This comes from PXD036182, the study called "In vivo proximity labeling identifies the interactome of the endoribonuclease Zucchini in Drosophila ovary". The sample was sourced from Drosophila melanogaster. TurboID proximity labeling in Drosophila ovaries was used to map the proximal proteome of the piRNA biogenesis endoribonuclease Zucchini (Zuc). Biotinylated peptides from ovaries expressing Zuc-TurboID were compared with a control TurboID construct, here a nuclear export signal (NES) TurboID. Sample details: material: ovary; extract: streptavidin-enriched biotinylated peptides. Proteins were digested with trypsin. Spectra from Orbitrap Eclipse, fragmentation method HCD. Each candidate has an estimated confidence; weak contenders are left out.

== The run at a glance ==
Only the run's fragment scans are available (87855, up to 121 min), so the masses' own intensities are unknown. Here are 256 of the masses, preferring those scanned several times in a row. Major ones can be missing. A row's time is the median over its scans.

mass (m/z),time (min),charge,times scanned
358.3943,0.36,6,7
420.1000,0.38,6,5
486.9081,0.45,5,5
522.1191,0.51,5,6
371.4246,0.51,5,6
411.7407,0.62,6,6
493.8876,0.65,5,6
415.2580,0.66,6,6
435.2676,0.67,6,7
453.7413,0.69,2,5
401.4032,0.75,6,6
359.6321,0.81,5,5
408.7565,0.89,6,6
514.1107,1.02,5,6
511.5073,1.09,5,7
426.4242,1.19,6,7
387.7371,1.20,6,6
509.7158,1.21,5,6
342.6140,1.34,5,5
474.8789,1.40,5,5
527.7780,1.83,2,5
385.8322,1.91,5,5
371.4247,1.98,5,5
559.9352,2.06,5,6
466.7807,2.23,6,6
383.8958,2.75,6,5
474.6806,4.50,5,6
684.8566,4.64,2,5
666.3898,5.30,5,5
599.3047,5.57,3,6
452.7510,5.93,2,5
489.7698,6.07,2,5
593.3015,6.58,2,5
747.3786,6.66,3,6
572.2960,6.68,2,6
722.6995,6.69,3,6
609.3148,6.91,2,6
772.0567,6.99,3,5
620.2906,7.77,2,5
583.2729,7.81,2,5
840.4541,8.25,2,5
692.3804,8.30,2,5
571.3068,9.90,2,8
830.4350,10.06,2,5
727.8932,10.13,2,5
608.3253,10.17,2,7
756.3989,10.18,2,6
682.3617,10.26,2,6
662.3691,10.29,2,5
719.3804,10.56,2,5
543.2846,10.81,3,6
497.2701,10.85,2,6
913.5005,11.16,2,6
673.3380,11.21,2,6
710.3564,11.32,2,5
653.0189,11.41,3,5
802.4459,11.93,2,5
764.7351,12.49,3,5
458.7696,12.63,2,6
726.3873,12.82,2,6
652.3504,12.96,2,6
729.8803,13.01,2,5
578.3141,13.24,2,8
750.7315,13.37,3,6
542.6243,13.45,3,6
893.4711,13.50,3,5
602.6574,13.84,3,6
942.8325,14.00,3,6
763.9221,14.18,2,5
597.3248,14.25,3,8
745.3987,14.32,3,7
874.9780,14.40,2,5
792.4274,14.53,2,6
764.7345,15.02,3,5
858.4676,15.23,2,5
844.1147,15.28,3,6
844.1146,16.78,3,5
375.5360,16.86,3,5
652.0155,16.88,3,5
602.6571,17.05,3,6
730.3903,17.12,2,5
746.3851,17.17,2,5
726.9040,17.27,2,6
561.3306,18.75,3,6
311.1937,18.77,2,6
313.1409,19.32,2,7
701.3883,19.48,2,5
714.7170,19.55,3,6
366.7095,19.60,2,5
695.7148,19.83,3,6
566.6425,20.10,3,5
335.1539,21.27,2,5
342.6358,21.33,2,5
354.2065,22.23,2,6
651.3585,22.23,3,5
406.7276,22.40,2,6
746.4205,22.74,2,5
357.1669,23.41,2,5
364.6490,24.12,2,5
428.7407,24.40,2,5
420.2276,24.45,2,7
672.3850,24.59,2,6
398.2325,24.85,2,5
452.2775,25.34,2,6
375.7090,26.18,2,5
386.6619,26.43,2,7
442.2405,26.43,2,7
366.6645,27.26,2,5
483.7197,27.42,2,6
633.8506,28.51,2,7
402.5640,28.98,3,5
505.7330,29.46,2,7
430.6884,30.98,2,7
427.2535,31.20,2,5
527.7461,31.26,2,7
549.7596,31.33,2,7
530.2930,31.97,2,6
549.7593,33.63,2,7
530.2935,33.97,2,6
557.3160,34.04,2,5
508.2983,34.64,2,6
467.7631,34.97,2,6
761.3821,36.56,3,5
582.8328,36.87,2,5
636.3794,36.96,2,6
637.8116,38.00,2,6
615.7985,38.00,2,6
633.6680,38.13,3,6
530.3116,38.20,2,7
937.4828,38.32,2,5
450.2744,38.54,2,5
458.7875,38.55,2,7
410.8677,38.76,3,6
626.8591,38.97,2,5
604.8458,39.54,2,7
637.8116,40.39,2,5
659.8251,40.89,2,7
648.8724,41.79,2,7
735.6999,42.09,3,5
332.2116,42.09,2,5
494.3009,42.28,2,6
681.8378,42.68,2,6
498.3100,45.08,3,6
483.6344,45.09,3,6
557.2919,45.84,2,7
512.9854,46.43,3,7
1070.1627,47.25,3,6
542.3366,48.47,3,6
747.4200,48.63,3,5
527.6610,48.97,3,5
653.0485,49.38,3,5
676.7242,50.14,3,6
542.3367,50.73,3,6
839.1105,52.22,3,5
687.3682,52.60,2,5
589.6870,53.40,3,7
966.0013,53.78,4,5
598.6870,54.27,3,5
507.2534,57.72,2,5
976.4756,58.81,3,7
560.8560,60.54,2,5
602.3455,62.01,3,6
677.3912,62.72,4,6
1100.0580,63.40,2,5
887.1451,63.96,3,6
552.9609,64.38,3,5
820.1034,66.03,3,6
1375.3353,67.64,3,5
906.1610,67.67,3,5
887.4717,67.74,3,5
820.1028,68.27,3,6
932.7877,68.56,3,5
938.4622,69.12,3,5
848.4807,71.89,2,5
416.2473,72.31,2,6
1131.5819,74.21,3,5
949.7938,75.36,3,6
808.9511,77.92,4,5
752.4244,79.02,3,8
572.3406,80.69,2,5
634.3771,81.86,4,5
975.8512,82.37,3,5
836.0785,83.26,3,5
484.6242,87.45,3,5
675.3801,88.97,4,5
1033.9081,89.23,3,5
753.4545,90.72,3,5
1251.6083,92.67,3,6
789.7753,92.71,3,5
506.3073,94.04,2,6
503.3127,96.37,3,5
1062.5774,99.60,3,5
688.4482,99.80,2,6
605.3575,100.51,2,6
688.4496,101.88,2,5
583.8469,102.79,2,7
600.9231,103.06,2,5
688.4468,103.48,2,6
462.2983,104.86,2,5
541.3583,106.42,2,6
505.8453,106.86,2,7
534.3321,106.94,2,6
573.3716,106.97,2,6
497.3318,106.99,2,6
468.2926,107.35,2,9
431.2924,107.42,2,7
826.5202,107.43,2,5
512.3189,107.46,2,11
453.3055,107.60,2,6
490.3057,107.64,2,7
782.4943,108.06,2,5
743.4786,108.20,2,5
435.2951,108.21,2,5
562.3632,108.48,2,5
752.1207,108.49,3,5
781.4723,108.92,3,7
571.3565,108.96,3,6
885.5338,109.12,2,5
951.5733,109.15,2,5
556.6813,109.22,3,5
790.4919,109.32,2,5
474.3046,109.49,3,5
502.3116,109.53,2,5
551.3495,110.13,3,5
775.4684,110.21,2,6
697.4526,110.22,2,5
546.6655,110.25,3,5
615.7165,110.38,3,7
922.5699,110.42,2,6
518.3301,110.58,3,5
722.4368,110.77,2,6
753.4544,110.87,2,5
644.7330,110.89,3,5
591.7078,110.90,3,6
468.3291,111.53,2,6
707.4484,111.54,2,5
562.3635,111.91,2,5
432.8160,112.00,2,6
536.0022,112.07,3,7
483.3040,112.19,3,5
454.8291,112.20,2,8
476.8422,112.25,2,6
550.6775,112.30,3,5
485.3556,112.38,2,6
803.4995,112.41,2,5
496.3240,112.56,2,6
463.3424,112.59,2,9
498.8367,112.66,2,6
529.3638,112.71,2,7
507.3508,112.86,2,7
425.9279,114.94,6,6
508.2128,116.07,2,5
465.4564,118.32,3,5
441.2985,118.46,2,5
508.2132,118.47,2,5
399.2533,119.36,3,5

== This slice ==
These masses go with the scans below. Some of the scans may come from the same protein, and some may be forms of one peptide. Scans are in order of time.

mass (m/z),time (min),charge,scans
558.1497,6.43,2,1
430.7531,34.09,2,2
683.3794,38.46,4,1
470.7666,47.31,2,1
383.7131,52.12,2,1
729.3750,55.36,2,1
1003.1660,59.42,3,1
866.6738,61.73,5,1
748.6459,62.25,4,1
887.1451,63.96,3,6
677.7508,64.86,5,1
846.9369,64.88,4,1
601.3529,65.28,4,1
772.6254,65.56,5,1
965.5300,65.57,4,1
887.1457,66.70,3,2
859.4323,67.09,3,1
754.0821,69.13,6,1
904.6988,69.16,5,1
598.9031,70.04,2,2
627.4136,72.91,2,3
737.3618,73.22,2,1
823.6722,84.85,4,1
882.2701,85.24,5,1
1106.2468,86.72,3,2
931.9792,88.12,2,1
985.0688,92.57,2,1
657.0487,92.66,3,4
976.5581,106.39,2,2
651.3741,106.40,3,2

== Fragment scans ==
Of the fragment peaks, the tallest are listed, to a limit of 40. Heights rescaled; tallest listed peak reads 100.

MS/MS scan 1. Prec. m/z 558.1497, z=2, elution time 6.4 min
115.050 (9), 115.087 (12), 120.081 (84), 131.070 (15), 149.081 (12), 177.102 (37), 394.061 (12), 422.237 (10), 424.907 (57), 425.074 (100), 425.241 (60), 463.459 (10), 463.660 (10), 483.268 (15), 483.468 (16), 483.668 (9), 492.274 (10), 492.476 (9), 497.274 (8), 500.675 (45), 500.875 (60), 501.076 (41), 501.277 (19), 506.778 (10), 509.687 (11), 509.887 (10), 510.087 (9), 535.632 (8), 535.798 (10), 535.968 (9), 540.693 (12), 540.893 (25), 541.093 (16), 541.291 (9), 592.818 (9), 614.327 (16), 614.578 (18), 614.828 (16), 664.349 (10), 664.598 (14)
Rank 1: unidentified

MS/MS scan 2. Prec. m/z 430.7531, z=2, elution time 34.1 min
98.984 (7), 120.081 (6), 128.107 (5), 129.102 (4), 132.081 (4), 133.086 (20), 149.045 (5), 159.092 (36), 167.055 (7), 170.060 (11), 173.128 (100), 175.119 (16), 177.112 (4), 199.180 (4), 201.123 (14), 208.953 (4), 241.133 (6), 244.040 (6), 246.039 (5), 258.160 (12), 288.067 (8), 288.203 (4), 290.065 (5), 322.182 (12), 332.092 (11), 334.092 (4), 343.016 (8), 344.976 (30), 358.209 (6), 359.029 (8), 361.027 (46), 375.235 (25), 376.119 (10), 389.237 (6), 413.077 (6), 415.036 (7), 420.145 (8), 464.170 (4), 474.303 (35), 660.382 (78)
Rank 1: SIWVSIR (prob. 85%); alternatively anything else (prob. 15%)
Source protein: Apolipophorins (apolpp, Q9V496)
Marked peaks:
175.119 → y(1)+
288.203 → y(2)+
375.235 → y(3)+
474.303 → y(4)+
660.382 → y(5)+
201.123 → b(2)+
358.209 → y(3)-NH3+
322.182 → y(5)-NH3++
173.128 → a(2)+
159.092 → immonium W

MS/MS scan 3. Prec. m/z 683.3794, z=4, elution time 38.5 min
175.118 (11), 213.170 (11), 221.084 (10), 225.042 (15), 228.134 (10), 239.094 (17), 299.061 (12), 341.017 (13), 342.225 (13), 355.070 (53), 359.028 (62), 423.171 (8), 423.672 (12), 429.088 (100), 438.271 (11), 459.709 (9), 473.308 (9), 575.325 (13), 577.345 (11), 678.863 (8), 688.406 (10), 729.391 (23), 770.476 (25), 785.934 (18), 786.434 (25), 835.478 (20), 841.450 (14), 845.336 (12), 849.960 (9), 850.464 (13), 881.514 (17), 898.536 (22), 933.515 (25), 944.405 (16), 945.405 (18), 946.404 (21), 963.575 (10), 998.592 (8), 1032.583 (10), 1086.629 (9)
Rank 1: IVNHLIENVQLTETYKFIGNTKR (prob. 99%)
Source protein: Apolipophorins (apolpp, Q9V496)
Marked peaks:
175.118 → y(1)+
575.325 → y(5)+
688.406 → y(6)+
835.478 → y(7)+
963.575 → y(8)+
678.863 → y(11)++
729.391 → y(12)++
785.934 → y(13)++
849.960 → y(14)++
577.345 → b(5)+
933.515 → b(8)+
1032.583 → b(9)+
841.450 → y(14)-NH3++
786.434 → y(13)++ isotope
850.464 → y(14)++ isotope

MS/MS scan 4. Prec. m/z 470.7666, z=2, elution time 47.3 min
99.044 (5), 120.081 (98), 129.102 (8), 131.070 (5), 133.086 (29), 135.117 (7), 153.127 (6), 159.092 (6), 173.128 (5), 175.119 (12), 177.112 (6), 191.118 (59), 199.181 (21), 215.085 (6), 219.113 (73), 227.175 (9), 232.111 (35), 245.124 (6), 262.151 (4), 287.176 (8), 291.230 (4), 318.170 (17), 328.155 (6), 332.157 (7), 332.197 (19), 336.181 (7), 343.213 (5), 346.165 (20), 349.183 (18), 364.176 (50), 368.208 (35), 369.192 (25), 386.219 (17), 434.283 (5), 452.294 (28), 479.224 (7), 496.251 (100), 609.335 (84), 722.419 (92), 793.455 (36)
Rank 1: FALLFSSR (prob. 99%)
Source protein: RE28271p (Dmel\CG5726, Q7JRH5)
Marked peaks:
175.119 → y(1)+
262.151 → y(2)+
349.183 → y(3)+
496.251 → y(4)+
609.335 → y(5)+
722.419 → y(6)+
793.455 → y(7)+
219.113 → b(2)+
332.197 → b(3)+
245.124 → y(2)-NH3+
332.157 → y(3)-NH3+
479.224 → y(4)-NH3+
191.118 → a(2)+
199.181 → int LL-CO
227.175 → int LL
120.081 → immonium F

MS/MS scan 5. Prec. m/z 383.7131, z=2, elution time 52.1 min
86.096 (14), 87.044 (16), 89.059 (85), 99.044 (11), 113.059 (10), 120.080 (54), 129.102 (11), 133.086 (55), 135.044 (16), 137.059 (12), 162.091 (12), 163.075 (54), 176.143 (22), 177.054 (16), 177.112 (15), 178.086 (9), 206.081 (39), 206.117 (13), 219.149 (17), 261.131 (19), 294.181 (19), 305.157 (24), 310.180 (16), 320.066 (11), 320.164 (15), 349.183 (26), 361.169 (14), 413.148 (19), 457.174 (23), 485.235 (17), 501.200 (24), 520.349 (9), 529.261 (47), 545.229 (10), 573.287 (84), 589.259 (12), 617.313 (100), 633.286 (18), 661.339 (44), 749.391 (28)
Rank 1: unidentified

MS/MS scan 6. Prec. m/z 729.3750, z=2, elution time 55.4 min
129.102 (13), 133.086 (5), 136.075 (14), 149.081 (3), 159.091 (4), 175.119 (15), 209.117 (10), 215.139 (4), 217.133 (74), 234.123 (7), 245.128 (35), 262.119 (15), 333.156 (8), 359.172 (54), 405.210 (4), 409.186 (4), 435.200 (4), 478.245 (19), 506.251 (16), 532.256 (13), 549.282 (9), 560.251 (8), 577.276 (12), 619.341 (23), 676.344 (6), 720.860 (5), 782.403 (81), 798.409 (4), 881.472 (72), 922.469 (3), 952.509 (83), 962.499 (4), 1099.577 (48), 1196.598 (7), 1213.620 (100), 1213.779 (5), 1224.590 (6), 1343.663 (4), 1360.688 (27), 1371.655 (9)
Rank 1: PFNFAVYLTTER (prob. 99%)
Source protein: Apolipophorins (apolpp, Q9V496)
Marked peaks:
175.119 → y(1)+
405.210 → y(3)+
619.341 → y(5)+
782.403 → y(6)+
881.472 → y(7)+
1099.577 → y(9)+
1213.620 → y(10)+
1360.688 → y(11)+
245.128 → b(2)+
359.172 → b(3)+
577.276 → b(5)+
676.344 → b(6)+
1196.598 → y(10)-NH3+
1343.663 → y(11)-NH3+
560.251 → b(5)-NH3+
217.133 → a(2)+
549.282 → a(5)+
720.860 → precursor-NH3++
215.139 → int LT
234.123 → int FN-CO
262.119 → int FN
333.156 → int NFA
409.186 → int FNF
136.075 → immonium Y

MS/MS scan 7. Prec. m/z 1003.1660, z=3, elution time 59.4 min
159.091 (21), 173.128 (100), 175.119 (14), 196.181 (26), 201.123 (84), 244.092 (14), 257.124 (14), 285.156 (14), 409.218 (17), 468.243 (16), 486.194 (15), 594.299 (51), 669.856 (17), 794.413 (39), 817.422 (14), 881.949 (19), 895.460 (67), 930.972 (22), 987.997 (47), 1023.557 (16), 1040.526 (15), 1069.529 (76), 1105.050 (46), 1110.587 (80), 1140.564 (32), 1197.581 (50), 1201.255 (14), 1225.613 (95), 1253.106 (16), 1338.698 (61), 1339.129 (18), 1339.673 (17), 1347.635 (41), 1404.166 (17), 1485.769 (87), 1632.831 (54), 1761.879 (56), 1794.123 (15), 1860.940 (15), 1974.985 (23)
Rank 1: SLIGNENAAYNVEFFLDSKTSLGQYAR (prob. 99%)
Source protein: Apolipophorins (apolpp, Q9V496)
Marked peaks:
175.119 → y(1)+
409.218 → y(3)+
594.299 → y(5)+
794.413 → y(7)+
895.460 → y(8)+
1023.557 → y(9)+
1110.587 → y(10)+
1225.613 → y(11)+
1338.698 → y(12)+
669.856 → y(12)++
1485.769 → y(13)+
1632.831 → y(14)+
1761.879 → y(15)+
1860.940 → y(16)+
930.972 → y(16)++
1974.985 → y(17)+
987.997 → y(17)++
1069.529 → y(18)++
1105.050 → y(19)++
1140.564 → y(20)++
1197.581 → y(21)++
1347.635 → y(24)++
201.123 → b(2)+
1253.106 → y(22)-H2O++
1339.129 → y(24)-NH3++
468.243 → b(5)-NH3+
173.128 → a(2)+
244.092 → int NE
257.124 → int NAA
285.156 → int IGN

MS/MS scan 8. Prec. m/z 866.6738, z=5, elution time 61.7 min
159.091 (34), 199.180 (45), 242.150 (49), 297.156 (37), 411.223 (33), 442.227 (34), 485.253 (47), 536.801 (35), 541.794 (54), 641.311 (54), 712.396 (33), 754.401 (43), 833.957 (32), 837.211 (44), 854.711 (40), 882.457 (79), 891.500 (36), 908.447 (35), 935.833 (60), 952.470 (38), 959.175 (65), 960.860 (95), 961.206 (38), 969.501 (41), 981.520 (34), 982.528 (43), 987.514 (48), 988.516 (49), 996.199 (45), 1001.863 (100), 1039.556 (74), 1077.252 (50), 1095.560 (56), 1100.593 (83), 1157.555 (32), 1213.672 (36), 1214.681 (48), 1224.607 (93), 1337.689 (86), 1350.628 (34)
Rank 1: VNEKAGITSSLLLQANYIKESRIVNHLIENVQLTETYK (prob. 90%)
Source protein: Apolipophorins (apolpp, Q9V496)
Marked peaks:
411.223 → y(3)+
641.311 → y(5)+
754.401 → y(6)+
882.457 → y(7)+
981.520 → y(8)+
1095.560 → y(9)+
1224.607 → y(10)+
1337.689 → y(11)+
959.175 → y(24)+++
1001.863 → y(25)+++
1039.556 → y(26)+++
1077.252 → y(27)+++
712.396 → b(7)+
987.514 → b(10)+
1100.593 → b(11)+
1213.672 → b(12)+
442.227 → b(9)-NH3++
969.501 → b(10)-H2O+
485.253 → b(10)-H2O++
541.794 → b(11)-H2O++
242.150 → int LQ
988.516 → b(10)+ isotope
1214.681 → b(12)+ isotope

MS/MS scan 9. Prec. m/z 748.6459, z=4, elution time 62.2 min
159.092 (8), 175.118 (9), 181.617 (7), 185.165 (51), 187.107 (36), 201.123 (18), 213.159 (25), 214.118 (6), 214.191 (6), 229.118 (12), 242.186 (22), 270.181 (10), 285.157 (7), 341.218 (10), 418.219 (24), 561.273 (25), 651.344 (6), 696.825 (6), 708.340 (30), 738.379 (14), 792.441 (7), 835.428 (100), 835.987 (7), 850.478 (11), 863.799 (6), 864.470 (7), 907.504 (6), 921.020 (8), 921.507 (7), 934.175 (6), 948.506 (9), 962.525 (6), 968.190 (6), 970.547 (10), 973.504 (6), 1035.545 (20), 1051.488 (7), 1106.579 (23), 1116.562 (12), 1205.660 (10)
Rank 1: IVVNAAEGVTHEFKQYVASLPSFESIR (prob. 90%)
Source protein: Apolipophorins (apolpp, Q9V496)
Marked peaks:
175.118 → y(1)+
651.344 → y(5)+
738.379 → y(6)+
835.428 → y(7)+
418.219 → y(7)++
948.506 → y(8)+
1035.545 → y(9)+
1106.579 → y(10)+
1205.660 → y(11)+
213.159 → b(2)+
185.165 → a(2)+
201.123 → int VT
214.118 → int VN
285.157 → int VNA

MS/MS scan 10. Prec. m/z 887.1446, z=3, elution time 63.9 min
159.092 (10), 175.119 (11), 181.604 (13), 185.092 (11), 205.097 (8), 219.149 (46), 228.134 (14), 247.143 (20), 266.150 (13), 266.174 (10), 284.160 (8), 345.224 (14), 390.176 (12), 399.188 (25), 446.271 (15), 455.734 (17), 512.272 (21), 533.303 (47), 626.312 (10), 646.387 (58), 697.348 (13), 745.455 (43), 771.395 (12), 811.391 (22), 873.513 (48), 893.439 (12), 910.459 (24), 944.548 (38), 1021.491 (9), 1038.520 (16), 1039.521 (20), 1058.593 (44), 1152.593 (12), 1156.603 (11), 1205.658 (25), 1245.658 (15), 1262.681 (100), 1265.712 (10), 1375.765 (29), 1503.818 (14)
Rank 1: FVPSVDINANVQIGFNAQVLSTGLR (prob. 99%)
Source protein: Apolipophorins (apolpp, Q9V496)
Marked peaks:
175.119 → y(1)+
345.224 → y(3)+
446.271 → y(4)+
533.303 → y(5)+
646.387 → y(6)+
745.455 → y(7)+
873.513 → y(8)+
944.548 → y(9)+
1058.593 → y(10)+
1205.658 → y(11)+
1262.681 → y(12)+
1375.765 → y(13)+
1503.818 → y(14)+
247.143 → b(2)+
1156.603 → b(11)+
1245.658 → y(12)-NH3+
1039.521 → b(10)-H2O+
219.149 → a(2)+
185.092 → int PS
205.097 → int GF
228.134 → int IN
266.150 → int VPS-H2O
284.160 → int VPS
390.176 → int GFNA
399.188 → int PSVD
512.272 → int PSVDI
626.312 → int PSVDIN

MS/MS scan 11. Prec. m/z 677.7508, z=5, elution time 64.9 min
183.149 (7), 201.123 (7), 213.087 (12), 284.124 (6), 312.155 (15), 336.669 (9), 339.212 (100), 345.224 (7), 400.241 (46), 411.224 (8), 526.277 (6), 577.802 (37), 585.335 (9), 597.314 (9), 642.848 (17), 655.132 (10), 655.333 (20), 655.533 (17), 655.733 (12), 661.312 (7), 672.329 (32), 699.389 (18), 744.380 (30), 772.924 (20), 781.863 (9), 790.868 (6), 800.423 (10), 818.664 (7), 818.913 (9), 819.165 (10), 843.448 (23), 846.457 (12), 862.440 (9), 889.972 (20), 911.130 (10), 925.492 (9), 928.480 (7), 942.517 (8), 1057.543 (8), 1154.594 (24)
Rank 1: IPADGSLFGRYEQTASFFIDKLQKPDDVAR (prob. 90%)
Source protein: Apolipophorins (apolpp, Q9V496)
Marked peaks:
345.224 → y(3)+
672.329 → y(6)+
336.669 → y(6)++
800.423 → y(7)+
928.480 → y(8)+
585.335 → y(10)++
642.848 → y(11)++
699.389 → y(12)++
772.924 → y(13)++
846.457 → y(14)++
889.972 → y(15)++
925.492 → y(16)++
911.130 → y(23)+++
655.132 → y(29)^5
862.440 → b(23)+++
183.149 → a(2)+
284.124 → int PAD
655.333 → y(29)^5 isotope
655.533 → y(29)^5 2nd isotope
655.733 → y(29)^5 3rd isotope
Apparently also in the isolation window: VTPDVVFAFGFR [z=2] - b(2)+ 201.123, y(4)+ 526.277, y(5)+ 597.314, y(6)+ 744.380, y(7)+ 843.448, y(8)+ 942.517, y(9)+ 1057.543, y(10)+ 1154.594

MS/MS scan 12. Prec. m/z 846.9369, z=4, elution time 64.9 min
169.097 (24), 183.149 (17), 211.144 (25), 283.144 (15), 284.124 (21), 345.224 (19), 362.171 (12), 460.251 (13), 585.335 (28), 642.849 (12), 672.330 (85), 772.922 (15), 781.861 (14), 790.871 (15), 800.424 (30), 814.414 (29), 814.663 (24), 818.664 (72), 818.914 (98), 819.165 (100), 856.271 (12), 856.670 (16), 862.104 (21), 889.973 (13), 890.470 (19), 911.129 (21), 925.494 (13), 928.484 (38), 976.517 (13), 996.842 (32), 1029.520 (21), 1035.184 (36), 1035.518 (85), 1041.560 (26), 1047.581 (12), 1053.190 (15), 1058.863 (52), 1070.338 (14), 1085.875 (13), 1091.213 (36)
The same neutral mass as scan 11, in a different charge state and at about the same time. The peaks in common include scan 11's y(7)+, y(8)+, y(10)++, y(11)++, y(13)++, y(15)++, y(16)++ and y(23)+++.
Rank 1: IPADGSLFGRYEQTASFFIDKLQKPDDVAR (prob. 99%)
Source protein: Apolipophorins (apolpp, Q9V496)
Marked peaks:
345.224 → y(3)+
460.251 → y(4)+
672.330 → y(6)+
800.424 → y(7)+
928.484 → y(8)+
1041.560 → y(9)+
585.335 → y(10)++
642.849 → y(11)++
772.922 → y(13)++
889.973 → y(15)++
925.494 → y(16)++
862.104 → y(22)+++
911.129 → y(23)+++
996.842 → y(26)+++
1035.184 → y(27)+++
1058.863 → y(28)+++
1091.213 → y(29)+++
818.664 → y(29)++++
211.144 → b(2)+
183.149 → a(2)+
169.097 → int PA
284.124 → int PAD
818.914 → y(29)++++ isotope
819.165 → y(29)++++ 2nd isotope
890.470 → y(15)++ isotope
1035.518 → y(27)+++ isotope

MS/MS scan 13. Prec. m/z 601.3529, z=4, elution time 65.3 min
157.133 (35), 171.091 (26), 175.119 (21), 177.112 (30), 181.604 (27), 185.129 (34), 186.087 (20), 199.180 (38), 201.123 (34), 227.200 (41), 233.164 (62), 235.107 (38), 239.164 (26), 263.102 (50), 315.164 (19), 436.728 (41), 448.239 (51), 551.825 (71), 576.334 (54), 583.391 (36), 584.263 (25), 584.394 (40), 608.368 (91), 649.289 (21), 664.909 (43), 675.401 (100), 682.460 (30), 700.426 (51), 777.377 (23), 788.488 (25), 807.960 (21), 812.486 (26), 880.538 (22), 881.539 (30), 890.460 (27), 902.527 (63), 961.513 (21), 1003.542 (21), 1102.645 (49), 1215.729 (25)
Rank 1: FDEKEKLLAILSLNIVKSVDK (prob. 99%)
Source protein: Apolipophorins (apolpp, Q9V496)
Marked peaks:
448.239 → y(4)+
576.334 → y(5)+
675.401 → y(6)+
788.488 → y(7)+
902.527 → y(8)+
1102.645 → y(10)+
551.825 → y(10)++
1215.729 → y(11)+
608.368 → y(11)++
664.909 → y(12)++
700.426 → y(13)++
263.102 → b(2)+
777.377 → b(6)+
890.460 → b(7)+
1003.542 → b(8)+
807.960 → b(14)++
436.728 → b(7)-H2O++
235.107 → a(2)+
157.133 → int LA-CO
185.129 → int LA
201.123 → int LS
315.164 → int SLN

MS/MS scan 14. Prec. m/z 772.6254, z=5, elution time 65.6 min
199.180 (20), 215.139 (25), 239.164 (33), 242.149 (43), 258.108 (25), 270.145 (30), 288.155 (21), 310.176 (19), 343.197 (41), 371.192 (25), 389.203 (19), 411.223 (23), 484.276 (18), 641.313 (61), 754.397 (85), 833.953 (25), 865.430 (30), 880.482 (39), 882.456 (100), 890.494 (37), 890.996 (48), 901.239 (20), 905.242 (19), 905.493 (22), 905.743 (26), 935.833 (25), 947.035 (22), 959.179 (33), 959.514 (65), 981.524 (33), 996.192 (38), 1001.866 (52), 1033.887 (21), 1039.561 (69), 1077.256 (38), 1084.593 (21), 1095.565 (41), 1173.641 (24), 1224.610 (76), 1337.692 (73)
Compared with scan 8, this peptide measures about 470.24 Da lighter. The peaks in common include scan 8's y(8)+, y(9)+, y(10)+, y(11)+, y(24)+++, y(25)+++, y(26)+++ and y(27)+++. Moved by the same mass: scan 8's b(7)+ to 242.149 (b(3)+ here).
Rank 1: AGITSSLLLQANYIKESRIVNHLIENVQLTETYK (prob. 90%)
Source protein: Apolipophorins (apolpp, Q9V496)
Marked peaks:
310.176 → y(2)+
411.223 → y(3)+
641.313 → y(5)+
754.397 → y(6)+
882.456 → y(7)+
981.524 → y(8)+
1095.565 → y(9)+
1224.610 → y(10)+
1337.692 → y(11)+
959.179 → y(24)+++
1001.866 → y(25)+++
1039.561 → y(26)+++
1077.256 → y(27)+++
242.149 → b(3)+
343.197 → b(4)+
865.430 → y(7)-NH3+
215.139 → int IT
270.145 → int SSL-H2O
288.155 → int SSL
389.203 → int ITSS
959.514 → y(24)+++ isotope

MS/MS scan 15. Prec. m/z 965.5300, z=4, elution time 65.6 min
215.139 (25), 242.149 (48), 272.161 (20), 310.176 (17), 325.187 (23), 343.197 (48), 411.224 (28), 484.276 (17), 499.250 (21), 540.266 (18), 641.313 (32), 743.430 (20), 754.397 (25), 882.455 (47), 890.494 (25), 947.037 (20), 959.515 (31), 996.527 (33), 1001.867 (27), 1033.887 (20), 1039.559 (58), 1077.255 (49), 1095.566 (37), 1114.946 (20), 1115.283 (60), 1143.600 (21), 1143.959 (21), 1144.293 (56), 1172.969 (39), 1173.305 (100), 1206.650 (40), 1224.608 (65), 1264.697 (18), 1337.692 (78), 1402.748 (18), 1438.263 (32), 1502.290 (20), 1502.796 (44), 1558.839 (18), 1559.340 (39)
Same neutral mass as scan 14, at another charge and at about the same time. Shared peaks include that scan's y(6)+, y(7)+, y(9)+, y(10)+, y(11)+, y(25)+++, y(26)+++ and y(27)+++.
Rank 1: AGITSSLLLQANYIKESRIVNHLIENVQLTETYK (prob. 99%)
Source protein: Apolipophorins (apolpp, Q9V496)
Marked peaks:
310.176 → y(2)+
411.224 → y(3)+
540.266 → y(4)+
641.313 → y(5)+
754.397 → y(6)+
882.455 → y(7)+
1095.566 → y(9)+
1224.608 → y(10)+
1337.692 → y(11)+
1143.600 → y(19)++
1402.748 → y(23)++
1438.263 → y(24)++
1502.290 → y(25)++
1001.867 → y(25)+++
1558.839 → y(26)++
1039.559 → y(26)+++
1077.255 → y(27)+++
1114.946 → y(28)+++
1143.959 → y(29)+++
1172.969 → y(30)+++
1206.650 → y(31)+++
242.149 → b(3)+
343.197 → b(4)+
743.430 → b(8)+
325.187 → b(4)-H2O+
499.250 → b(6)-H2O+
215.139 → int IT
272.161 → int GIT
1115.283 → y(28)+++ isotope
1144.293 → y(29)+++ isotope
1173.305 → y(30)+++ isotope
1502.796 → y(25)++ isotope
1559.340 → y(26)++ isotope

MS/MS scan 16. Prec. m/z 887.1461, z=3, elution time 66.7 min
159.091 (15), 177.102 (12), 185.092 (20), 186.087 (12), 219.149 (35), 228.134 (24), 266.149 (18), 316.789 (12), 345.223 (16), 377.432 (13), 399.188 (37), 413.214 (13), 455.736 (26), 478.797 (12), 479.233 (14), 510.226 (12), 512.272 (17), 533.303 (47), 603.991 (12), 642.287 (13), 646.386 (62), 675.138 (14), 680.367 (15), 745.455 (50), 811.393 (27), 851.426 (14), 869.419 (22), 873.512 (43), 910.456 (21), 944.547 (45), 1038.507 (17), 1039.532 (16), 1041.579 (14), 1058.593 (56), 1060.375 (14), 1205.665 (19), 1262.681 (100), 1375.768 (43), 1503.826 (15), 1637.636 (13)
The same precursor as scan 10, but 3 min later. The peaks in common include that scan's y(7)+, y(8)+, y(9)+, y(10)+, y(11)+, y(12)+, y(13)+ and y(14)+.
Rank 1: FVPSVDINANVQIGFNAQVLSTGLR (prob. 90%)
Source protein: Apolipophorins (apolpp, Q9V496)
Marked peaks:
345.223 → y(3)+
533.303 → y(5)+
646.386 → y(6)+
745.455 → y(7)+
873.512 → y(8)+
944.547 → y(9)+
1058.593 → y(10)+
1205.665 → y(11)+
1262.681 → y(12)+
1375.768 → y(13)+
1503.826 → y(14)+
413.214 → b(4)-H2O+
219.149 → a(2)+
185.092 → int PS
186.087 → int NA
228.134 → int IN
399.188 → int PSVD
512.272 → int PSVDI

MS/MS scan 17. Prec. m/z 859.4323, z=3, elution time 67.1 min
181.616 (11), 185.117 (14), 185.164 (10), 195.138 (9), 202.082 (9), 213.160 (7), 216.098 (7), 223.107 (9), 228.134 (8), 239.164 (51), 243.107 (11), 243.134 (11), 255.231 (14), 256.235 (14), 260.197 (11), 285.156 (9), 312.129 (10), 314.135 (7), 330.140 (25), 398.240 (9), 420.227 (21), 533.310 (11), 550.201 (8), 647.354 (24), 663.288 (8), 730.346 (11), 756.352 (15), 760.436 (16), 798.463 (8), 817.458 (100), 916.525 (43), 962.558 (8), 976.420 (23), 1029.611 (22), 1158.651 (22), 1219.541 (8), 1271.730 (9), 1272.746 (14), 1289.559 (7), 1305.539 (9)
Rank 1: NSQPSEIC[+57.0215]FNQLELVGLNIC[+57.0215]IK (prob. 99%)
Source protein: Apolipophorins (apolpp, Q9V496)
Marked peaks:
260.197 → y(2)+
420.227 → y(3)+
533.310 → y(4)+
647.354 → y(5)+
760.436 → y(6)+
817.458 → y(7)+
916.525 → y(8)+
1029.611 → y(9)+
1158.651 → y(10)+
1271.730 → y(11)+
202.082 → b(2)+
330.140 → b(3)+
756.352 → b(7)+
1305.539 → b(11)+
312.129 → b(3)-H2O+
185.164 → int LV-CO
213.160 → int LV
216.098 → int SQ
228.134 → int LN
243.107 → int NQ
243.134 → int EI
285.156 → int GLN
314.135 → int PSE
398.240 → int GLNI

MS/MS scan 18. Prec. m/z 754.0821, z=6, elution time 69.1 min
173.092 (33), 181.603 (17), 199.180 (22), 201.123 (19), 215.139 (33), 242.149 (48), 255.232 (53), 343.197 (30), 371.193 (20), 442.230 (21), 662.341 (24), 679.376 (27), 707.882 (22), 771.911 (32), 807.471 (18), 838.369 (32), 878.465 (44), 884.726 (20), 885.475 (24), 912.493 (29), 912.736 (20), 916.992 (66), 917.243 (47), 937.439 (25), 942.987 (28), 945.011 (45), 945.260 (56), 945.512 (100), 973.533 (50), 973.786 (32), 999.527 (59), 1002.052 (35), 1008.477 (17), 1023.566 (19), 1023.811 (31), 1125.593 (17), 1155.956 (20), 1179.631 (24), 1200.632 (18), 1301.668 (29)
Relative to scan 15, the neutral mass is about 660.36 Da heavier. Recurring here: that scan's b(3)+ and b(4)+. Moved by the same mass: scan 15's y(4)+ to 1200.632 (y(10)+ here), y(5)+ to 1301.668 (y(11)+ here).
Rank 1: AGITSSLLLQANYIKESRIVNHLIENVQLTETYKFIGNTK (prob. 90%)
Source protein: Apolipophorins (apolpp, Q9V496)
Marked peaks:
181.603 → y(3)++
679.376 → y(6)+
807.471 → y(7)+
1200.632 → y(10)+
1301.668 → y(11)+
707.882 → y(12)++
771.911 → y(13)++
878.465 → y(15)++
942.987 → y(16)++
999.527 → y(17)++
242.149 → b(3)+
343.197 → b(4)+
973.533 → b(18)++
173.092 → y(3)-NH3++

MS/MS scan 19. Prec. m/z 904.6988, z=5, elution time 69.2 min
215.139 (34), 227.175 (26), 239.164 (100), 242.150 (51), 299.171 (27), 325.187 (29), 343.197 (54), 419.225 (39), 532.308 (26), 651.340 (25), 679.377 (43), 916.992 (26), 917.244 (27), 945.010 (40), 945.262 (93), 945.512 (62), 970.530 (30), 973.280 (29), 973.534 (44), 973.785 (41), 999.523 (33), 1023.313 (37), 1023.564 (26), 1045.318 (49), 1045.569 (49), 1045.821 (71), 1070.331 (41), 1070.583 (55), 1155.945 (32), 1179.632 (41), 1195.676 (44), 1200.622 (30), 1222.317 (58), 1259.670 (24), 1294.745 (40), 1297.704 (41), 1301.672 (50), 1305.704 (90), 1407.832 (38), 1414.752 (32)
Same neutral mass as scan 18, at another charge and at about the same time. The peaks in common include scan 18's b(3)+, b(4)+, b(18)++, y(6)+, y(10)+, y(11)+ and y(17)++.
Rank 1: AGITSSLLLQANYIKESRIVNHLIENVQLTETYKFIGNTK (prob. 90%)
Source protein: Apolipophorins (apolpp, Q9V496)
Marked peaks:
419.225 → y(4)+
532.308 → y(5)+
679.377 → y(6)+
970.530 → y(8)+
1200.622 → y(10)+
1301.672 → y(11)+
651.340 → y(11)++
1414.752 → y(12)+
999.523 → y(17)++
1259.670 → y(32)+++
242.150 → b(3)+
343.197 → b(4)+
973.534 → b(18)++
325.187 → b(4)-H2O+

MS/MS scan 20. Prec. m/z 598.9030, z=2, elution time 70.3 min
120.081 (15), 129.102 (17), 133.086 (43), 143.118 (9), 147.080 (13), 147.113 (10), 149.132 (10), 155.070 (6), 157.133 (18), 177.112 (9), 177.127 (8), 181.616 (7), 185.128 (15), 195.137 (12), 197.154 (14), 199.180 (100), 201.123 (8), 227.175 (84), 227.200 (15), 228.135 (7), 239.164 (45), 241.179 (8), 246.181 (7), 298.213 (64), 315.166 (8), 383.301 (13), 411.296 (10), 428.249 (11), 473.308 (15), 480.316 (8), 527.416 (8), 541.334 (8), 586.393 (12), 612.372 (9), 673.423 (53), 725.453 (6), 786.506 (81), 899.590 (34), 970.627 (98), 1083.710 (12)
Rank 1: LLAILSLNIVK (prob. 99%)
Source protein: Apolipophorins (apolpp, Q9V496)
Marked peaks:
147.113 → y(1)+
246.181 → y(2)+
473.308 → y(4)+
586.393 → y(5)+
673.423 → y(6)+
786.506 → y(7)+
899.590 → y(8)+
970.627 → y(9)+
1083.710 → y(10)+
227.175 → b(2)+
298.213 → b(3)+
411.296 → b(4)+
129.102 → y(1)-H2O+
199.180 → a(2)+
383.301 → a(4)+
157.133 → int LA-CO
185.128 → int LA
201.123 → int LS
228.135 → int LN
315.166 → int SLN
428.249 → int LSLN

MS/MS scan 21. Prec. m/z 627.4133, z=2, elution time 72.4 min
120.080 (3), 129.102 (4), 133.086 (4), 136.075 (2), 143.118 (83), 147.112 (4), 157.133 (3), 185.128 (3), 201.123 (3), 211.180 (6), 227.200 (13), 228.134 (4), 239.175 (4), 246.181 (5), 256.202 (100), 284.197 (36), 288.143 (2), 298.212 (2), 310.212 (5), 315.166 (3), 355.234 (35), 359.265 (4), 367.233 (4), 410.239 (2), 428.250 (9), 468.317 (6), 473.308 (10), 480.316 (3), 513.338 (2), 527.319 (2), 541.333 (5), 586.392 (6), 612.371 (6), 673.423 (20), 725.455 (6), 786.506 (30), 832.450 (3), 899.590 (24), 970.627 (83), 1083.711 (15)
Against scan 20, this peptide measures about 57.02 Da heavier. Shared peaks include that scan's y(2)+, y(4)+, y(5)+, y(6)+, y(7)+, y(8)+, y(9)+ and y(10)+. Shifted by that mass: scan 20's b(2)+ to 284.197, b(3)+ to 355.234, b(4)+ to 468.317.
Rank 1: [+57.0215]-LLAILSLNIVK (prob. 85%); alternatively anything else (prob. 15%)
Source protein: Apolipophorins (apolpp, Q9V496)
Marked peaks:
147.112 → y(1)+
246.181 → y(2)+
359.265 → y(3)+
473.308 → y(4)+
586.392 → y(5)+
673.423 → y(6)+
786.506 → y(7)+
899.590 → y(8)+
970.627 → y(9)+
1083.711 → y(10)+
284.197 → b(2)+
355.234 → b(3)+
468.317 → b(4)+
129.102 → y(1)-H2O+
143.118 → a(1)+
256.202 → a(2)+
157.133 → int LA-CO
185.128 → int LA
201.123 → int LS
228.134 → int LN
298.212 → int LAI
315.166 → int SLN
428.250 → int LSLN

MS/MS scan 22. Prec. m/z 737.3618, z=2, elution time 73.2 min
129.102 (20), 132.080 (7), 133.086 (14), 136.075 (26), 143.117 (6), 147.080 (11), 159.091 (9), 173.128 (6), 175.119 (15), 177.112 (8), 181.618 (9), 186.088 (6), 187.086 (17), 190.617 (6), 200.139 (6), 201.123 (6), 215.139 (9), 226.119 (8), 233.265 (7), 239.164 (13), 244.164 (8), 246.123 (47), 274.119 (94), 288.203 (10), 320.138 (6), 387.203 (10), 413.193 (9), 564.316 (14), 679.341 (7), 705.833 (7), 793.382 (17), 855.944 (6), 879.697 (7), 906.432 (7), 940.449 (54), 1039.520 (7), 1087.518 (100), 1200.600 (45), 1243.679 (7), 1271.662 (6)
Rank 1: SWIFFNDFELR (prob. 99%)
Source protein: Apolipophorins (apolpp, Q9V496)
Marked peaks:
175.119 → y(1)+
288.203 → y(2)+
564.316 → y(4)+
679.341 → y(5)+
793.382 → y(6)+
940.449 → y(7)+
1087.518 → y(8)+
1200.600 → y(9)+
274.119 → b(2)+
387.203 → b(3)+
246.123 → a(2)+
159.091 → immonium W

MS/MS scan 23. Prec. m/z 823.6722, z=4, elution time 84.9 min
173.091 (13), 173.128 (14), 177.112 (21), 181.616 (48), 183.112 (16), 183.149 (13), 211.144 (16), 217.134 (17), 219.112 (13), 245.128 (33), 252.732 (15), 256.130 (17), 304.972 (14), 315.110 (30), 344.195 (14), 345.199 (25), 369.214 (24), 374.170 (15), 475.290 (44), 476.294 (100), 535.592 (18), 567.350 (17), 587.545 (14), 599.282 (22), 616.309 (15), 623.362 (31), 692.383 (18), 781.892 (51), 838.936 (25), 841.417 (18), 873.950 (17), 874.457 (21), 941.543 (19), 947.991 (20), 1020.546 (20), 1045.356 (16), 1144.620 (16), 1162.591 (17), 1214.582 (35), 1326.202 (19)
Rank 1: AYGNPLPQPFEIAFALGDYSAQHAVVSITSK (prob. 60%); alternatively anything else (prob. 40%)
Source protein: Apolipophorins (apolpp, Q9V496), if the peptide is right
Marked peaks:
941.543 → y(9)+
781.892 → y(15)++
873.950 → y(17)++
616.309 → b(6)+
841.417 → b(8)+
1214.582 → b(11)+
599.282 → b(6)-NH3+
874.457 → y(17)++ isotope

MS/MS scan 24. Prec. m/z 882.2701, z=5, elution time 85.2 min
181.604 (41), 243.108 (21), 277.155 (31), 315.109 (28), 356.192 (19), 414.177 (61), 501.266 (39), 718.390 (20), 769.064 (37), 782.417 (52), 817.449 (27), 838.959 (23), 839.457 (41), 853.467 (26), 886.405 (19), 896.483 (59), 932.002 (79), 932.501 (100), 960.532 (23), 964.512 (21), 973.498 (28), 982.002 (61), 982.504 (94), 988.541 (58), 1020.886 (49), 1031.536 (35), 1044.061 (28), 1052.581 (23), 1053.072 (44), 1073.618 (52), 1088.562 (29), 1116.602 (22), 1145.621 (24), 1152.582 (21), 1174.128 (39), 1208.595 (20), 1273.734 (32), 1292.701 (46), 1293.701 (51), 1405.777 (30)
Rank 1: FEHPTIRPLSISGQLNGDVNQQIASAEVIFDIFRLPEQK (prob. 90%)
Source protein: Apolipophorins (apolpp, Q9V496)
Marked peaks:
501.266 → y(4)+
1145.621 → y(9)+
1292.701 → y(10)+
1405.777 → y(11)+
817.449 → y(13)++
896.483 → y(15)++
932.002 → y(16)++
988.541 → y(17)++
1052.581 → y(18)++
1116.602 → y(19)++
414.177 → b(3)+
718.390 → b(13)++
782.417 → b(14)++
838.959 → b(15)++
982.002 → b(18)++
1031.536 → b(19)++
1088.562 → b(20)++
1152.582 → b(21)++
1044.061 → y(18)-NH3++
973.498 → b(18)-NH3++
243.108 → int NQ
356.192 → int QLN
839.457 → b(15)++ isotope
932.501 → y(16)++ isotope
982.504 → b(18)++ isotope
1293.701 → y(10)+ isotope

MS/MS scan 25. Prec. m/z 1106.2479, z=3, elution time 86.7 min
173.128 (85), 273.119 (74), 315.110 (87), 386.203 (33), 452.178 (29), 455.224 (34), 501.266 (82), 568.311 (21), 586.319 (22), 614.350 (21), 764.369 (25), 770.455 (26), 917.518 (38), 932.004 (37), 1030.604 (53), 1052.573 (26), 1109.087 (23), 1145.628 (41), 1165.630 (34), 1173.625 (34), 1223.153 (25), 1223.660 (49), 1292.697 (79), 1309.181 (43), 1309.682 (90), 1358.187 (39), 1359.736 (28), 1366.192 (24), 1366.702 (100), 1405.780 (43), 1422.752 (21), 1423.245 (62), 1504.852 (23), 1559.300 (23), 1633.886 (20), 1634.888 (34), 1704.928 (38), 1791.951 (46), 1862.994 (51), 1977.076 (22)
Against scan 24, the neutral mass is about 1090.59 Da lighter. Recurring here: scan 24's y(4)+, y(9)+, y(10)+, y(11)+, y(16)++ and y(18)++.
Rank 1: SISGQLNGDVNQQIASAEVIFDIFRLPEQK (prob. 99%)
Source protein: Apolipophorins (apolpp, Q9V496)
Marked peaks:
501.266 → y(4)+
614.350 → y(5)+
770.455 → y(6)+
917.518 → y(7)+
1030.604 → y(8)+
1145.628 → y(9)+
1292.697 → y(10)+
1405.780 → y(11)+
1504.852 → y(12)+
1633.886 → y(13)+
1704.928 → y(14)+
1791.951 → y(15)+
1862.994 → y(16)+
932.004 → y(16)++
1052.573 → y(18)++
1173.625 → y(20)++
1223.153 → y(21)++
1309.181 → y(23)++
1366.192 → y(24)++
1422.752 → y(25)++
586.319 → b(6)+
386.203 → y(3)-H2O+
455.224 → b(5)-H2O+
568.311 → b(6)-H2O+
173.128 → a(2)+
273.119 → int SGQ
1223.660 → y(21)++ isotope
1309.682 → y(23)++ isotope
1423.245 → y(25)++ isotope
1634.888 → y(13)+ isotope

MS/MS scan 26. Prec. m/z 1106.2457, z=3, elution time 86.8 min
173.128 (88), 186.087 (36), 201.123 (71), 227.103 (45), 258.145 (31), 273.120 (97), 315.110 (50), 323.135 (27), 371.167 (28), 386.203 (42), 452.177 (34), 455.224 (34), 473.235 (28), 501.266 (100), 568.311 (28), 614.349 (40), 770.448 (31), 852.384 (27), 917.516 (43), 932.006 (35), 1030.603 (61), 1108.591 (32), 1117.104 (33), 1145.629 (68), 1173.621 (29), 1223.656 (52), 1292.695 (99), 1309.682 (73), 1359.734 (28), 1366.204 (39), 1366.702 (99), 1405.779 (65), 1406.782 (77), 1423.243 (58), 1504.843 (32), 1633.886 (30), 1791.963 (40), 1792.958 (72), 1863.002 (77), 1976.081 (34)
Same precursor as scan 25 and at about the same time. Recurring here: scan 25's y(11)+, y(12)+, y(13)+, y(15)+, y(16)+, y(16)++, y(20)++ and y(24)++.
Rank 1: SISGQLNGDVNQQIASAEVIFDIFRLPEQK (prob. 99%)
Source protein: Apolipophorins (apolpp, Q9V496)
Marked peaks:
501.266 → y(4)+
614.349 → y(5)+
770.448 → y(6)+
917.516 → y(7)+
1030.603 → y(8)+
1145.629 → y(9)+
1292.695 → y(10)+
1405.779 → y(11)+
1504.843 → y(12)+
1633.886 → y(13)+
1791.963 → y(15)+
1863.002 → y(16)+
932.006 → y(16)++
1976.081 → y(17)+
1173.621 → y(20)++
1366.204 → y(24)++
201.123 → b(2)+
473.235 → b(5)+
258.145 → y(2)-NH3+
386.203 → y(3)-H2O+
455.224 → b(5)-H2O+
568.311 → b(6)-H2O+
173.128 → a(2)+
186.087 → int GQ
227.103 → int PE
273.120 → int SGQ
371.167 → int NQQ
1366.702 → y(24)++ isotope
1406.782 → y(11)+ isotope
1792.958 → y(15)+ isotope

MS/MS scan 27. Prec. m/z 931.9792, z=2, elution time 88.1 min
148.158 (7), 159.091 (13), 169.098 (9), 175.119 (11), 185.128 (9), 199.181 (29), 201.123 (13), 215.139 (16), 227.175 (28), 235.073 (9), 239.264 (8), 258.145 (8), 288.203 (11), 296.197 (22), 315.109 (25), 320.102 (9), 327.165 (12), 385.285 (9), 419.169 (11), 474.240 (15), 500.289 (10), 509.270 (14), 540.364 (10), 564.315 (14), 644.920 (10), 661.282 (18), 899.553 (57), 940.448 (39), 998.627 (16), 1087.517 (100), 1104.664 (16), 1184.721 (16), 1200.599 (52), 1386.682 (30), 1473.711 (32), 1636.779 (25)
Relative to scan 22, this peptide measures about 389.23 Da heavier. Shared peaks include that scan's y(1)+, y(2)+, y(4)+, y(7)+, y(8)+ and y(9)+.
Rank 1: LLYSWIFFNDFELR (prob. 99%)
Source protein: Apolipophorins (apolpp, Q9V496)
Marked peaks:
175.119 → y(1)+
288.203 → y(2)+
564.315 → y(4)+
940.448 → y(7)+
1087.517 → y(8)+
1200.599 → y(9)+
1386.682 → y(10)+
1473.711 → y(11)+
1636.779 → y(12)+
227.175 → b(2)+
199.181 → a(2)+
159.091 → immonium W

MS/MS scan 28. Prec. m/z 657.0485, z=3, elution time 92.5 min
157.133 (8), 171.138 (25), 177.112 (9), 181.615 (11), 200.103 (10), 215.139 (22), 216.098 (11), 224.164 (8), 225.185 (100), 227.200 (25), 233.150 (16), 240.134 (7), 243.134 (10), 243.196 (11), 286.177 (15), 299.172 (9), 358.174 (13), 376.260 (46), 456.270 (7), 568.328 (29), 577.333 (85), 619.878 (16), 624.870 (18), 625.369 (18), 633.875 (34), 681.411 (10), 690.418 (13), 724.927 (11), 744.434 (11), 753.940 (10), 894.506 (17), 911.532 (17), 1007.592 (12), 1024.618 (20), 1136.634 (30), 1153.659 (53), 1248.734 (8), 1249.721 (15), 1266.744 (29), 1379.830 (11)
Rank 1: QAVITRELIEIISGAAALT (prob. 90%)
Source protein: ATP synthase subunit gamma, mitochondrial (ATPsyngamma, O01666)
Marked peaks:
233.150 → y(2)+
200.103 → b(2)+
299.172 → b(3)+
911.532 → b(8)+
456.270 → b(8)++
1024.618 → b(9)+
1153.659 → b(10)+
577.333 → b(10)++
1266.744 → b(11)+
633.875 → b(11)++
1379.830 → b(12)+
690.418 → b(12)++
215.139 → y(2)-H2O+
286.177 → y(3)-H2O+
894.506 → b(8)-NH3+
1007.592 → b(9)-NH3+
1136.634 → b(10)-NH3+
568.328 → b(10)-H2O++
1248.734 → b(11)-H2O+
1249.721 → b(11)-NH3+
624.870 → b(11)-H2O++
681.411 → b(12)-H2O++
724.927 → b(13)-H2O++
216.098 → int SGA
243.134 → int EL
625.369 → b(11)-H2O++ isotope

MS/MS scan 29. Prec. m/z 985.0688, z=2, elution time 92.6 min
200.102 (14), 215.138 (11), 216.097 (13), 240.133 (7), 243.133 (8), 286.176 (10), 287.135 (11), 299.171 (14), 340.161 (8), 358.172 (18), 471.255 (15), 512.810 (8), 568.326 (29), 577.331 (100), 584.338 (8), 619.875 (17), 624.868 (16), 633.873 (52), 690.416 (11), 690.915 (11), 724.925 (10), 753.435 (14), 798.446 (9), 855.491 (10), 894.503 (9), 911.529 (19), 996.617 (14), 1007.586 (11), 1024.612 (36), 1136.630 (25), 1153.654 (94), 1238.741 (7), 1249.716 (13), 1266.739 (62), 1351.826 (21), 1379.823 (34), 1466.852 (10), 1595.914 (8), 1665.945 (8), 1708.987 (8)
Same neutral mass as scan 28, in a different charge state and at about the same time. The peaks in common include that scan's b(8)+, b(9)+, b(10)+, b(10)++, b(11)+, b(11)++, b(12)+ and b(12)++.
Rank 1: QAVITRELIEIISGAAALT (prob. 99%)
Source protein: ATP synthase subunit gamma, mitochondrial (ATPsyngamma, O01666)
Marked peaks:
200.102 → b(2)+
299.171 → b(3)+
798.446 → b(7)+
911.529 → b(8)+
1024.612 → b(9)+
512.810 → b(9)++
1153.654 → b(10)+
577.331 → b(10)++
1266.739 → b(11)+
633.873 → b(11)++
1379.823 → b(12)+
690.416 → b(12)++
1466.852 → b(13)+
1665.945 → b(16)+
215.138 → y(2)-H2O+
286.176 → y(3)-H2O+
894.503 → b(8)-NH3+
1007.586 → b(9)-NH3+
1136.630 → b(10)-NH3+
568.326 → b(10)-H2O++
1249.716 → b(11)-NH3+
624.868 → b(11)-H2O++
724.925 → b(13)-H2O++
753.435 → b(14)-H2O++
996.617 → a(9)+
1238.741 → a(11)+
1351.826 → a(12)+
216.097 → int SGA
243.133 → int EL
287.135 → int SGAA
690.915 → b(12)++ isotope

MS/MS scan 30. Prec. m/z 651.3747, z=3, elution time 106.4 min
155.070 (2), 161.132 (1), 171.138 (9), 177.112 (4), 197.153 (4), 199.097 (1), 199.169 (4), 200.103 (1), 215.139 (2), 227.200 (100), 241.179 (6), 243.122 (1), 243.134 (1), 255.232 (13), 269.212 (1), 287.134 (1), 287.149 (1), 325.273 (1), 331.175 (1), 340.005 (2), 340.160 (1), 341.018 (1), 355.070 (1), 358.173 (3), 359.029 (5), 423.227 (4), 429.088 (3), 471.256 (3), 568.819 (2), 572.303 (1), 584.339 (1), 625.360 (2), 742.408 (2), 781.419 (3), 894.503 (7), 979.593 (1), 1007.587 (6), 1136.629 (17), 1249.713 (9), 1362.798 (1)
Against scan 29, this peptide measures about 17.02 Da lighter. Moved by the same mass, divided by the ion's charge: that scan's b(7)+ to 781.419, b(8)+ to 894.503, b(9)+ to 1007.587, b(10)+ to 1136.629, b(10)++ to 568.819.
Rank 1: [-17.0265]-QAVITRELIEIISGAAALT (prob. 90%)
Source protein: ATP synthase subunit gamma, mitochondrial (ATPsyngamma, O01666)
Marked peaks:
781.419 → b(7)+
894.503 → b(8)+
1007.587 → b(9)+
1136.629 → b(10)+
568.819 → b(10)++
1249.713 → b(11)+
625.360 → b(11)++
1362.798 → b(12)+
215.139 → y(2)-H2O+
572.303 → y(7)-H2O+
979.593 → a(9)+
200.103 → int GAA
287.134 → int SGAA

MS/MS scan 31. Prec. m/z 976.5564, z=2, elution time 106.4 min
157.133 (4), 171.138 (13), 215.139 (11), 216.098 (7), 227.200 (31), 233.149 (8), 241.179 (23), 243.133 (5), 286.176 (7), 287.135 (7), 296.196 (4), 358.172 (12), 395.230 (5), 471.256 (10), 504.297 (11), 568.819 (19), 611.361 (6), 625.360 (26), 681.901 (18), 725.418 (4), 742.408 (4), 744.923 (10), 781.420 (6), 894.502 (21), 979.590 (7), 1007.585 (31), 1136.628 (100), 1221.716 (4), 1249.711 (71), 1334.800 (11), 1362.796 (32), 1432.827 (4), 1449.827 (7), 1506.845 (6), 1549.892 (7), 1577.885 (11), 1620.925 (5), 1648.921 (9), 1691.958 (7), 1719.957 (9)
The same neutral mass as scan 30, at another charge and at about the same time. Recurring here: scan 30's b(7)+, b(8)+, b(9)+, b(10)+, b(10)++, b(11)+, b(11)++ and b(12)+.
Rank 1: [-17.0265]-QAVITRELIEIISGAAALT (prob. 99%)
Source protein: ATP synthase subunit gamma, mitochondrial (ATPsyngamma, O01666)
Marked peaks:
233.149 → y(2)+
395.230 → b(4)+
781.420 → b(7)+
894.502 → b(8)+
1007.585 → b(9)+
504.297 → b(9)++
1136.628 → b(10)+
568.819 → b(10)++
1249.711 → b(11)+
625.360 → b(11)++
1362.796 → b(12)+
681.901 → b(12)++
1449.827 → b(13)+
725.418 → b(13)++
1506.845 → b(14)+
1577.885 → b(15)+
1648.921 → b(16)+
1719.957 → b(17)+
215.139 → y(2)-H2O+
286.176 → y(3)-H2O+
744.923 → b(14)-H2O++
979.590 → a(9)+
1221.716 → a(11)+
1334.800 → a(12)+
1549.892 → a(15)+
1620.925 → a(16)+
1691.958 → a(17)+
216.098 → int SGA
243.133 → int EL
287.135 → int SGAA

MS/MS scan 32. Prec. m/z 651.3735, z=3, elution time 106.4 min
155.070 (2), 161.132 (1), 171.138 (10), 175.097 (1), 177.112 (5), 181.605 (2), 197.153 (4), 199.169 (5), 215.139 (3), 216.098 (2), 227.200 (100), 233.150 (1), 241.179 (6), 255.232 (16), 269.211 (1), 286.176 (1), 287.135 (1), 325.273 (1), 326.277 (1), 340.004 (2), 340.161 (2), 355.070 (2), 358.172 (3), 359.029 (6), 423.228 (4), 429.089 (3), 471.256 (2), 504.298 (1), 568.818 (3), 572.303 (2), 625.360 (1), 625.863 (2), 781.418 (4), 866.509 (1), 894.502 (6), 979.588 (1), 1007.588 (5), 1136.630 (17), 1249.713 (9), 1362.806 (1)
Same neutral mass as scan 31, in a different charge state and at about the same time. Shared peaks include that scan's b(9)+, b(9)++, b(10)+, b(10)++, b(11)+, b(11)++, b(12)+ and y(2)+.
Rank 1: [-17.0265]-QAVITRELIEIISGAAALT (prob. 90%)
Source protein: ATP synthase subunit gamma, mitochondrial (ATPsyngamma, O01666)
Marked peaks:
233.150 → y(2)+
781.418 → b(7)+
894.502 → b(8)+
1007.588 → b(9)+
504.298 → b(9)++
1136.630 → b(10)+
568.818 → b(10)++
1249.713 → b(11)+
625.360 → b(11)++
1362.806 → b(12)+
215.139 → y(2)-H2O+
286.176 → y(3)-H2O+
572.303 → y(7)-H2O+
866.509 → a(8)+
979.588 → a(9)+
216.098 → int SGA
287.135 → int SGAA
625.863 → b(11)++ isotope

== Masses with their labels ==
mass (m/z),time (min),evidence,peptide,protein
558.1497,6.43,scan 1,unlabelled,-
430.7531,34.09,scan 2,SIWVSIR,apolpp
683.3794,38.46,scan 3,IVNHLIENVQLTETYKFIGNTKR,apolpp
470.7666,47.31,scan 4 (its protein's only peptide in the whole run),FALLFSSR,RE28271p (Q7JRH5) (rests on one peptide)
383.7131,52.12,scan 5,unlabelled,-
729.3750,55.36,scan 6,PFNFAVYLTTER,apolpp
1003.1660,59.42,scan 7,SLIGNENAAYNVEFFLDSKTSLGQYAR,apolpp
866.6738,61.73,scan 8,VNEKAGITSSLLLQANYIKESRIVNHLIENVQLTETYK,apolpp
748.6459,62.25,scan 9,IVVNAAEGVTHEFKQYVASLPSFESIR,apolpp
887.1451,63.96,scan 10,FVPSVDINANVQIGFNAQVLSTGLR,apolpp
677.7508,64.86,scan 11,IPADGSLFGRYEQTASFFIDKLQKPDDVAR,apolpp
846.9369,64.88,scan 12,IPADGSLFGRYEQTASFFIDKLQKPDDVAR,apolpp
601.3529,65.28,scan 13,FDEKEKLLAILSLNIVKSVDK,apolpp
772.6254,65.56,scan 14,AGITSSLLLQANYIKESRIVNHLIENVQLTETYK,apolpp
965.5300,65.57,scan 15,AGITSSLLLQANYIKESRIVNHLIENVQLTETYK,apolpp
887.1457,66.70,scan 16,FVPSVDINANVQIGFNAQVLSTGLR,apolpp
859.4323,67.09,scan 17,NSQPSEIC[+57.0215]FNQLELVGLNIC[+57.0215]IK,apolpp
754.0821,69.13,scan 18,AGITSSLLLQANYIKESRIVNHLIENVQLTETYKFIGNTK,apolpp
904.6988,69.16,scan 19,AGITSSLLLQANYIKESRIVNHLIENVQLTETYKFIGNTK,apolpp
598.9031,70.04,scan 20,LLAILSLNIVK,apolpp
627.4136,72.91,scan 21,[+57.0215]-LLAILSLNIVK,apolpp
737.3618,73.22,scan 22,SWIFFNDFELR,apolpp
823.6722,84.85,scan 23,AYGNPLPQPFEIAFALGDYSAQHAVVSITSK (uncertain),"apolpp, if the peptide is right"
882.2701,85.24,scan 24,FEHPTIRPLSISGQLNGDVNQQIASAEVIFDIFRLPEQK,apolpp
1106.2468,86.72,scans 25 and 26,SISGQLNGDVNQQIASAEVIFDIFRLPEQK,apolpp
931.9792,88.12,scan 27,LLYSWIFFNDFELR,apolpp
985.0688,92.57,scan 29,QAVITRELIEIISGAAALT,ATPsyngamma
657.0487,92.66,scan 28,QAVITRELIEIISGAAALT,ATPsyngamma
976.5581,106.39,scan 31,[-17.0265]-QAVITRELIEIISGAAALT,ATPsyngamma
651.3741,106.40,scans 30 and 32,[-17.0265]-QAVITRELIEIISGAAALT,ATPsyngamma

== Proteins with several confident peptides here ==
- Scans 2, 3, 6, 7, 8, 9, 10, 11, 12, 13, 14, 15, 16, 17, 18, 19, 20, 21, 22, 24, 25, 26 and 27: 17 peptides of Apolipophorins (apolpp, Q9V496). These scans cover residues 207-251, 380-400, 839-863, 930-951, 982-993, 1712-1738, 2151-2180, 2203-2241, 2610-2636, 2711-2717 and 2774-2787 of its 3351 residues. Scan 23 may belong here too.